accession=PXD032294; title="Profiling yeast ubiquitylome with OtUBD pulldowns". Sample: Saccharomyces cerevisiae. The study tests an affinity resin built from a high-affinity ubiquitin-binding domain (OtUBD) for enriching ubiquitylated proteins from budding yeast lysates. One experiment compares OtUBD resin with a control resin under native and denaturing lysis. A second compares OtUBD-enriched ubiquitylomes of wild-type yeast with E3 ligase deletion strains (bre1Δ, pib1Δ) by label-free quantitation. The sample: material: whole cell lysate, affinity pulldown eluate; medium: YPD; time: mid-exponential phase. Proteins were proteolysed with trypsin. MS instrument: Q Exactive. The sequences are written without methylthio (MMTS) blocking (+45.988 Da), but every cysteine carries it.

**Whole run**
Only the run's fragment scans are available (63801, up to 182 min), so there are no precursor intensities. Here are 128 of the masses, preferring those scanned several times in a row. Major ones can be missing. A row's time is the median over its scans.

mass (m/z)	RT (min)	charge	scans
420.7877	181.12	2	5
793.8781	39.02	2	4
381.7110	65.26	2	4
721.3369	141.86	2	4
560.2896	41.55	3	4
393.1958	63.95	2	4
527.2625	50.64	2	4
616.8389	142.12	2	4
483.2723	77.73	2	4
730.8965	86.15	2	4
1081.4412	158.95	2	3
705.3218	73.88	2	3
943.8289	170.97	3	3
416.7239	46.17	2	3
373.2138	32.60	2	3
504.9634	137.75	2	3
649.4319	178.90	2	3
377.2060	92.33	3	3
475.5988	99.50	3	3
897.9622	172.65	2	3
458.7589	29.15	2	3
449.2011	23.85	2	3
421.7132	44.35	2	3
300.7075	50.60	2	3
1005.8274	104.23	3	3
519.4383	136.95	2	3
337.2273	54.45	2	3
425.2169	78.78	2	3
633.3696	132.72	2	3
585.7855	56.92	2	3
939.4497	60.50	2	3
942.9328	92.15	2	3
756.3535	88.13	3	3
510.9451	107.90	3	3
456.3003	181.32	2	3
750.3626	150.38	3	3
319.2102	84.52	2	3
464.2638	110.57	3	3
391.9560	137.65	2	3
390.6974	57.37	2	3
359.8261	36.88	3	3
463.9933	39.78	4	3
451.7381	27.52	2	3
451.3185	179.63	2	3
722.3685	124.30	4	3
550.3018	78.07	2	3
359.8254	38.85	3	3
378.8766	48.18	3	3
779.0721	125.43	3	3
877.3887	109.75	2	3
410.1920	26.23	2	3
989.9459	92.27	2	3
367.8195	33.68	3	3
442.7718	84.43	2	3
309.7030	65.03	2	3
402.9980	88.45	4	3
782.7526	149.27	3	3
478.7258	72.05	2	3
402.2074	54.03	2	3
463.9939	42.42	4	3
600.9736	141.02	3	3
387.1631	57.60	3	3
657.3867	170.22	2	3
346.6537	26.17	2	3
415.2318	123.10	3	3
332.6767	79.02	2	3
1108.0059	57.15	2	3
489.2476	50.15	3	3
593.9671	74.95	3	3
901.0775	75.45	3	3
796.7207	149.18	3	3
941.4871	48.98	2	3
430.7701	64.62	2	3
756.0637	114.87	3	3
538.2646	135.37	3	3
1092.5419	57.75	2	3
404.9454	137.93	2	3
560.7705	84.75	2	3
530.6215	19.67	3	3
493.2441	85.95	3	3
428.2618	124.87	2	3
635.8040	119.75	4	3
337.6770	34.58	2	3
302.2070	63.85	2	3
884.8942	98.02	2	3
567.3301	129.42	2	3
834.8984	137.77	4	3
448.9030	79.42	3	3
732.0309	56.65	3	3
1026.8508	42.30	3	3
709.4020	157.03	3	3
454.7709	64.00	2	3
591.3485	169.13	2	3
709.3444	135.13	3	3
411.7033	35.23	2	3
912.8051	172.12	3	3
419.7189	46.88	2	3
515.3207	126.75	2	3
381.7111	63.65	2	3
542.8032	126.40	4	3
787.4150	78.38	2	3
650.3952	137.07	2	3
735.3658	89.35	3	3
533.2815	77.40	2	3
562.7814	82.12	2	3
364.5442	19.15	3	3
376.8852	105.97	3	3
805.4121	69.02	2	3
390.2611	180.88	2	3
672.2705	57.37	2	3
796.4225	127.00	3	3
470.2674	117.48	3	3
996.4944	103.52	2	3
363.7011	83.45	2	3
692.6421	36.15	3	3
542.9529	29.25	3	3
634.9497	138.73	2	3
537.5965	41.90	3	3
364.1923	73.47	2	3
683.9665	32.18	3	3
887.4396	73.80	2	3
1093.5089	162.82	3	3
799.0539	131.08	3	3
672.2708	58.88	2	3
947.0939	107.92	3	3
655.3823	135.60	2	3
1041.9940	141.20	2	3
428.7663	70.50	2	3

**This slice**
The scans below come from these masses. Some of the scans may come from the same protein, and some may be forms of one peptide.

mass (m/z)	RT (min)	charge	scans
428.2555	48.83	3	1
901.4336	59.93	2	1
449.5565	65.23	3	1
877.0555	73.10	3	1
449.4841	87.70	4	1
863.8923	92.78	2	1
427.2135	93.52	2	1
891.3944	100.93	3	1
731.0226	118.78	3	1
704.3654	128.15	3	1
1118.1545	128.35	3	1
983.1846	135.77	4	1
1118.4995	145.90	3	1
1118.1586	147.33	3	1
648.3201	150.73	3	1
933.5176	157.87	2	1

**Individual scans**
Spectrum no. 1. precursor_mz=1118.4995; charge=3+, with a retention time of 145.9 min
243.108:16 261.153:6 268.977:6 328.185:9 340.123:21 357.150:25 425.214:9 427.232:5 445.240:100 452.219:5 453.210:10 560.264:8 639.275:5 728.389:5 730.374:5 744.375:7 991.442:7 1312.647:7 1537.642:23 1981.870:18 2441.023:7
Peak identities: y4 (445.240), b3 (357.150), b3-NH3 (340.123), y17 (1981.870), b2 (243.108), b4-NH3 (453.210), y5 (560.264), y17++ (991.442), y2 (261.153), b4-H2O (452.219), b6-NH3 (639.275), y4-H2O (427.232)
Match: QNNIGEQSMQELPEDQIEHEMEAIDPSNK
How sure: probable
From: Lysine-specific permease (LYP1, P32487)

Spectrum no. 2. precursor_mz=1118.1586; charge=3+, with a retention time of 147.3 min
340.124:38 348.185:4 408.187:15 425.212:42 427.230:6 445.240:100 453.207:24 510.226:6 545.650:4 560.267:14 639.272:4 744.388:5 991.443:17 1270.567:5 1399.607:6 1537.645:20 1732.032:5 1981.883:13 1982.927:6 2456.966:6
Against scan 1, the neutral mass is about 1.02 Da lighter. Shared peaks include that scan's y4, y5, y17 and y17++.
Peak identities: y4 (445.240), a4 (425.212), b3 (340.124), b4 (453.207), b27-H2O++ (1537.645), y17++ (991.443), y5 (560.267), y17 (1981.883), y12 (1399.607), y4-H2O (427.230), b5 (510.226), y11 (1270.567), y7 (744.388), b6 (639.272), y3 (348.185)
Match: (-17.03)-QNNIGEQSM(+15.99)QELPEDQIEHEMEAIDPSNK
How sure: probable
From: Lysine-specific permease (LYP1, P32487)

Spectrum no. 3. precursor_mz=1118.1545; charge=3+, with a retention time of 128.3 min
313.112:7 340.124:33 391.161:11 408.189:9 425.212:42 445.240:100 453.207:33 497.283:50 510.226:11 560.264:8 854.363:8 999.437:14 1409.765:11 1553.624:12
Same precursor as scan 2, but 19 min earlier. A modification may sit on another residue here, which would move the fragments between the two sites. The peaks in common include scan 2's b3, b4, b5, y4 and y5.
Peak identities: y4 (445.240), a4 (425.212), b3 (340.124), b4 (453.207), y17++ (999.437), b5 (510.226), y5 (560.264), b8 (854.363)
Match: (-17.03)-QNNIGEQSMQELPEDQIEHEM(+15.99)EAIDPSNK
How sure: probable
From: Lysine-specific permease (LYP1, P32487)

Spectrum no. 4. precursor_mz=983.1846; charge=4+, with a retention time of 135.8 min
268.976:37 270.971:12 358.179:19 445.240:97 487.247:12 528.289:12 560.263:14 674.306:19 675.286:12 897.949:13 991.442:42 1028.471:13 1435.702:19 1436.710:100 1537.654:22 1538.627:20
Peak identities: y4 (445.240), y17++ (991.442), y5 (560.263), b8 (1028.471)
Match: WDEKQNNIGEQSM(+15.99)QELPEDQIEHEMEAIDPSNK selected as M+2
How sure: unlikely
Other possibilities: WDEKQNNIGEQ(+0.98)SM(+15.99)QELPEDQIEHEMEAIDPSNK selected as M+1 [unlikely]; WDEKQNNIGEQSM(+15.99)Q(+0.98)ELPEDQIEHEMEAIDPSNK selected as M+1 [unlikely]; WDEKQN(+0.98)NIGEQSM(+15.99)QELPEDQIEHEMEAIDPSNK selected as M+1 [unlikely]
Either deamidation, or the instrument picked a heavier isotope.
From: Lysine-specific permease (LYP1, P32487), if the peptide is right

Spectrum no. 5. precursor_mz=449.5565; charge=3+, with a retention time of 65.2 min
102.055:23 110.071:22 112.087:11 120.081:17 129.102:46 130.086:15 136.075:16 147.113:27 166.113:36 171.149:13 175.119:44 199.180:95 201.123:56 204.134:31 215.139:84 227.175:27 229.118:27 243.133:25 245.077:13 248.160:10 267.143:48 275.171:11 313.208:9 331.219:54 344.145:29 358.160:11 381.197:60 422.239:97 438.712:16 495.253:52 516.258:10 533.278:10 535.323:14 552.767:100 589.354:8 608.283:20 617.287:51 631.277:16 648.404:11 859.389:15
Peak identities: y9++ (552.767), a2 (215.139), y6++ (381.197), DI-CO internal (201.123), y2 (331.219), y8++ (495.253), y10++ (617.287), y4++ (267.143), y1 (175.119), y2++ (166.113), DID internal (344.145), DI internal (229.118), b2 (243.133), imm. E (102.055), y10-H2O++ (608.283), y5-NH3 (631.277), y7++ (438.712), y7-NH3 (859.389), ED internal (245.077), b3 (358.160), imm. R-NH3 (112.087), y4 (533.278), y2-H2O (313.208)
Match: LEDIDIDSDRR
How sure: confident
From: Lysine-specific permease (LYP1, P32487)

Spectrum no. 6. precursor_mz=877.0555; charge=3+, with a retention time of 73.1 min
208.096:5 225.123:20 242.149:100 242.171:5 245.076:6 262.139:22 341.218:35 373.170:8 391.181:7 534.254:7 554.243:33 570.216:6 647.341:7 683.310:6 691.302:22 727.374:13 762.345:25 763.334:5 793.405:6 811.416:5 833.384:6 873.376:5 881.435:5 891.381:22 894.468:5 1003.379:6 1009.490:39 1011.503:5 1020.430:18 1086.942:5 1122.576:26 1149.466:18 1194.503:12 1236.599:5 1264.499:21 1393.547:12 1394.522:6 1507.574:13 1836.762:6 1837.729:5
Peak identities: b2 (242.149), b9 (1009.490), b3 (341.218), y4 (554.243), b10 (1122.576), y6 (762.345), y2 (262.139), y7 (891.381), y5 (691.302), y10 (1264.499), b2-NH3 (225.123), y9 (1149.466), y8 (1020.430), y12 (1507.574), y11 (1393.547), y20++ (1194.503), y3-H2O (373.170), b6-NH3 (647.341), y3 (391.181), ED internal (245.076), b8 (894.468), y7-H2O (873.376)
Match: LQVVSHETDINEDEEEAHYEDK
How sure: confident
From: Lysine-specific permease (LYP1, P32487)

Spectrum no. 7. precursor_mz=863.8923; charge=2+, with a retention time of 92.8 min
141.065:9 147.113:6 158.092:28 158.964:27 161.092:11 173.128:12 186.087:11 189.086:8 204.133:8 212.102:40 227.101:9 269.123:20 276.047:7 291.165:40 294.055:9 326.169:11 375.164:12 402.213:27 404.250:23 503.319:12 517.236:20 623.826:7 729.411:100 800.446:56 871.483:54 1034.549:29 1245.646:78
Peak identities: y7 (729.411), y12 (1245.646), y8 (800.446), y9 (871.483), PN internal (212.102), y3 (291.165), y10 (1034.549), y4 (404.250), PNYAA internal (517.236), PNY internal (375.164), y5 (503.319), a2 (161.092), PEV internal (326.169), PE internal (227.101), SCG internal (294.055), b2 (189.086), y2 (204.133), SCG-H2O internal (276.047), y1 (147.113)
Match: TSCGSPNYAAPEVISGK
How sure: confident
From: Carbon catabolite-derepressing protein kinase (SNF1, P06782)

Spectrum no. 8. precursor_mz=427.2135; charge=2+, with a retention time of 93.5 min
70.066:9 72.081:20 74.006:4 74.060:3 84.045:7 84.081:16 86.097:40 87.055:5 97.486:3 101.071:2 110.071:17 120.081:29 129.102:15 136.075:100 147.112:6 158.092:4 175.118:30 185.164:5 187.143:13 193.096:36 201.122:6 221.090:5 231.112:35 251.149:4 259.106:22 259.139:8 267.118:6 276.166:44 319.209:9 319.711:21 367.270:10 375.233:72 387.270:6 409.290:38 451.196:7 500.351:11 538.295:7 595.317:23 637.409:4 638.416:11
Peak identities: imm. Y (136.075), y3 (375.233), y2 (276.166), GY-CO internal (193.096), a2 (231.112), y1 (175.118), imm. F (120.081), y5 (595.317), b2 (259.106), imm. V (72.081), y2-NH3 (259.139), a1 (84.045), y4 (538.295), VT internal (201.122), GY internal (221.090), y1-NH3 (158.092), imm. T (74.060), imm. Q (101.071)
Match: (-17.03)-QFGYVTR
How sure: confident
From: Lysine-specific permease (LYP1, P32487)

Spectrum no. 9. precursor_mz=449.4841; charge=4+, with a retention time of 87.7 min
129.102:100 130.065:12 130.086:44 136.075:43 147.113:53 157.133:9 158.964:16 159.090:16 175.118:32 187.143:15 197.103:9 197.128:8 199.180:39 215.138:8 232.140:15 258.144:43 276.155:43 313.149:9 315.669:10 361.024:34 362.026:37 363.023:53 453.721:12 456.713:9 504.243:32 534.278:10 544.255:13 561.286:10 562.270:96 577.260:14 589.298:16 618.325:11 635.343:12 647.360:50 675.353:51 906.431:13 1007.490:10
Peak identities: y1-H2O (129.102), b5 (562.270), y1 (147.113), b6 (675.353), a6 (647.360), y1-NH3 (130.086), y2 (276.155), y2-H2O (258.144), y8++ (504.243), imm. W (159.090), IT-CO internal (187.143), y4 (577.260), y7 (906.431), b5-H2O (544.255), y7++ (453.721), a5 (534.278), b2-NH3 (197.103), IT-H2O internal (197.128), IT internal (215.138)
Match: GRFSNIITSNKWDEK
How sure: confident
From: Lysine-specific permease (LYP1, P32487)

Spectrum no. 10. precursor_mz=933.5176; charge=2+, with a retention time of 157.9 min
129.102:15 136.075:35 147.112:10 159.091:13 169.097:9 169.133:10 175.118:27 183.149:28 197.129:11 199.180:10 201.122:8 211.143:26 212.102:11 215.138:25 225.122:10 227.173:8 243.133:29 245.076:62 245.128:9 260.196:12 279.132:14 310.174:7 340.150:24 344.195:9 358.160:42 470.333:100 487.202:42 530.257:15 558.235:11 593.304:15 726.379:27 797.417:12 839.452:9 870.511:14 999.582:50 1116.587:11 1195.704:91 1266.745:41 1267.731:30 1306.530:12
Peak identities: y4 (470.333), y11 (1195.704), DE internal (245.076), y9 (999.582), b4 (487.202), b3 (358.160), y12 (1266.745), b2 (243.133), PI-CO internal (183.149), PI internal (211.143), a2 (215.138), b3-H2O (340.150), PDAFV internal (530.257), y1-H2O (129.102), y2 (260.196), PV internal (197.129), y1 (147.112), b2-H2O (225.122), II-CO internal (199.180), PV-CO internal (169.133), AP internal (169.097), FVP internal (344.195), II internal (227.173)
Match: ELDEIAPVPDAFVPIIK
How sure: confident
From: Poly(A) polymerase (PAP1, P29468)

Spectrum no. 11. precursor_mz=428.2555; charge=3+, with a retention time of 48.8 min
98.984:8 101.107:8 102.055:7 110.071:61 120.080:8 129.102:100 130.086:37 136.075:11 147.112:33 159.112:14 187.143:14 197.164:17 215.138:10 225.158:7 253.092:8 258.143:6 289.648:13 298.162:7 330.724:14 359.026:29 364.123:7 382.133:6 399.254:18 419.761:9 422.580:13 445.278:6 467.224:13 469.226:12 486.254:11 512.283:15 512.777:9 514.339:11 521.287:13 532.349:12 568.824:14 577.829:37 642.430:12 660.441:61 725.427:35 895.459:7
Peak identities: nothing assigned
Match: unidentified

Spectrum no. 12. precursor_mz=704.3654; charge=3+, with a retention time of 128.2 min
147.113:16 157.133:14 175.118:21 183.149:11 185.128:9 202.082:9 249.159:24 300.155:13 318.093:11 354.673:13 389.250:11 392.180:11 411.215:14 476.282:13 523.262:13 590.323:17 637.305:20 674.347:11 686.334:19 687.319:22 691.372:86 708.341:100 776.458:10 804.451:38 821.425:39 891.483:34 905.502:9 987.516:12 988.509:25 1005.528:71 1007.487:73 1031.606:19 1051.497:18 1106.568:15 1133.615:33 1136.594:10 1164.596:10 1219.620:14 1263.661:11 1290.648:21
Peak identities: b8 (708.341), y6 (691.372), b11 (1007.487), y9 (1005.528), b9 (821.425), y7 (804.451), y8 (891.483), y9-NH3 (988.509), y12 (1290.648), y1 (175.118), b7 (637.305), y5 (590.323), y11 (1219.620), b9++ (411.215), AI-CO internal (157.133), b8++ (354.673), b5 (523.262), IAD internal (300.155), y4 (476.282), y20++ (987.516), y3 (389.250), y6-NH3 (674.347), NS internal (202.082), AI internal (185.128)
Match: HGSLQGGAIADVNSITNSLTR
How sure: confident
From: Lysine-specific permease (LYP1, P32487)

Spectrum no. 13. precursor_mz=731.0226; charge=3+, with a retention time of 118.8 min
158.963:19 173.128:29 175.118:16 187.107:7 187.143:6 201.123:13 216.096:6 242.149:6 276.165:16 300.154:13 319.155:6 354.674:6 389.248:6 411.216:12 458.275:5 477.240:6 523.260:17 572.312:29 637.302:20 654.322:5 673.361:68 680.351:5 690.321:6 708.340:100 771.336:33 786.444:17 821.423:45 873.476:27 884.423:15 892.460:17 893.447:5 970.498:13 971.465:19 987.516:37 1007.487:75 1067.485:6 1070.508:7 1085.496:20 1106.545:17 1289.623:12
Against scan 12, this peptide measures about 79.97 Da heavier. Recurring here: scan 12's b7, b8, b8++, b9, b9++, b11, y1 and y3. Shifted by that mass: that scan's y6 to 771.336, y7 to 884.423, y9 to 1085.496.
Peak identities: b8 (708.340), b11 (1007.487), y6-H3PO4 (673.361), b9 (821.423), y9-H3PO4 (987.516), y6 (771.336), SL-CO internal (173.128), y5-H3PO4 (572.312), y8-H3PO4 (873.476), b7 (637.302), y9 (1085.496), b12 (1106.545), b5 (523.260), b10 (892.460), y7-H3PO4 (786.444), y1 (175.118), y2 (276.165), y7 (884.423), IAD internal (300.154), SL internal (201.123), b9++ (411.216), b14-H2O (1289.623), TN internal (216.096), b8++ (354.674), y9-H2O (1067.485), y3 (389.248), LQ internal (242.149), b7++ (319.155), y4-H3PO4 (458.275), b14++ (654.322)
Match: HGSLQGGAIADVNSITNS(+79.97)LTR
How sure: confident
From: Lysine-specific permease (LYP1, P32487)

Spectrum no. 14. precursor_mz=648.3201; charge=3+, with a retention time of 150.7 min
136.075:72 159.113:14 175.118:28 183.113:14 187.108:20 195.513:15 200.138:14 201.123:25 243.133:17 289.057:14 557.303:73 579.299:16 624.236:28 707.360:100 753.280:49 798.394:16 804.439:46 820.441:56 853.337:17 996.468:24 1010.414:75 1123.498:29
Peak identities: b5 (707.360), y8 (1010.414), imm. Y (136.075), b6 (820.441), y5 (753.280), y9 (1123.498), y1 (175.118), y4 (624.236), IS internal (201.123), b4 (579.299), IS-H2O internal (183.113)
Match: RFFQQIISAVEYCHR
How sure: confident
From: Carbon catabolite-derepressing protein kinase (SNF1, P06782)

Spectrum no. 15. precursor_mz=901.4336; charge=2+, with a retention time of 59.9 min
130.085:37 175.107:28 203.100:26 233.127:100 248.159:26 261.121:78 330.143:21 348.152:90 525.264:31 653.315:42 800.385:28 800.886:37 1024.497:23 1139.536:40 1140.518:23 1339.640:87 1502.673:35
Peak identities: PY-CO internal (233.127), PYS internal (348.152), y10 (1339.640), PY internal (261.121), y5 (653.315), y8 (1139.536), y1-NH3 (130.085), y12++ iso1 (800.886), y11 (1502.673), y4 (525.264), a2 (175.107), y12++ (800.385), b2 (203.100), y2 (248.159), y7 (1024.497), PYS-H2O internal (330.143)
Match: TTPYSIDEK(+114.04)QYNTK
How sure: probable
From: Lysine-specific permease (LYP1, P32487)

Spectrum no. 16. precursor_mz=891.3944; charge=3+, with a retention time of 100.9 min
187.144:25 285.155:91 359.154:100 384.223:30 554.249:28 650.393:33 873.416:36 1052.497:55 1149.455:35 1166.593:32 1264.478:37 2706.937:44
Peak identities: b2 (285.155), b9 (1052.497), y10 (1264.478), y9 (1149.455), b3 (384.223), y4 (554.249)
Match: (+43.01)-LQVVSHETDINEDEEEAHYEDK
How sure: unlikely
From: Lysine-specific permease (LYP1, P32487), if the peptide is right

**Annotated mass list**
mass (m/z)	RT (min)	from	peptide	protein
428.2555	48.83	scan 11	not assigned	-
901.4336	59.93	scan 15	TTPYSIDEK(+114.04)QYNTK	LYP1
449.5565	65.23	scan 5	LEDIDIDSDRR	LYP1
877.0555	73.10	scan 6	LQVVSHETDINEDEEEAHYEDK	LYP1
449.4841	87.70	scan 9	GRFSNIITSNKWDEK	LYP1
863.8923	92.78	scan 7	TSCGSPNYAAPEVISGK	SNF1
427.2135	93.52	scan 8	(-17.03)-QFGYVTR	LYP1
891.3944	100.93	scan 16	(+43.01)-LQVVSHETDINEDEEEAHYEDK (only a guess)	LYP1, if the peptide is right
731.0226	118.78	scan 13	HGSLQGGAIADVNSITNS(+79.97)LTR	LYP1
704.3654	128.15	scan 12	HGSLQGGAIADVNSITNSLTR	LYP1
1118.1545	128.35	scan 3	(-17.03)-QNNIGEQSMQELPEDQIEHEM(+15.99)EAIDPSNK	LYP1
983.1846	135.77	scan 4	WDEKQNNIGEQSM(+15.99)QELPEDQIEHEMEAIDPSNK selected as M+2 (only a guess)	LYP1, if the peptide is right
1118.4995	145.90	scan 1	QNNIGEQSMQELPEDQIEHEMEAIDPSNK	LYP1
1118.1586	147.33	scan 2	(-17.03)-QNNIGEQSM(+15.99)QELPEDQIEHEMEAIDPSNK	LYP1
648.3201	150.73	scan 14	RFFQQIISAVEYCHR	SNF1
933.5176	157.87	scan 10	ELDEIAPVPDAFVPIIK	PAP1

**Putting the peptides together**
- Scans 1, 2, 3, 5, 6, 8, 9, 12, 13 and 15: 7 peptides of Lysine-specific permease (LYP1, P32487). These scans cover residues 2-59, 62-104, 435-441 and 577-587 of its 611 residues. Scans 4 and 16 may belong here too.
- Scans 7 and 14: 2 peptides of Carbon catabolite-derepressing protein kinase (SNF1, P06782). These scans cover residues 156-170 and 210-226 of its 633 residues.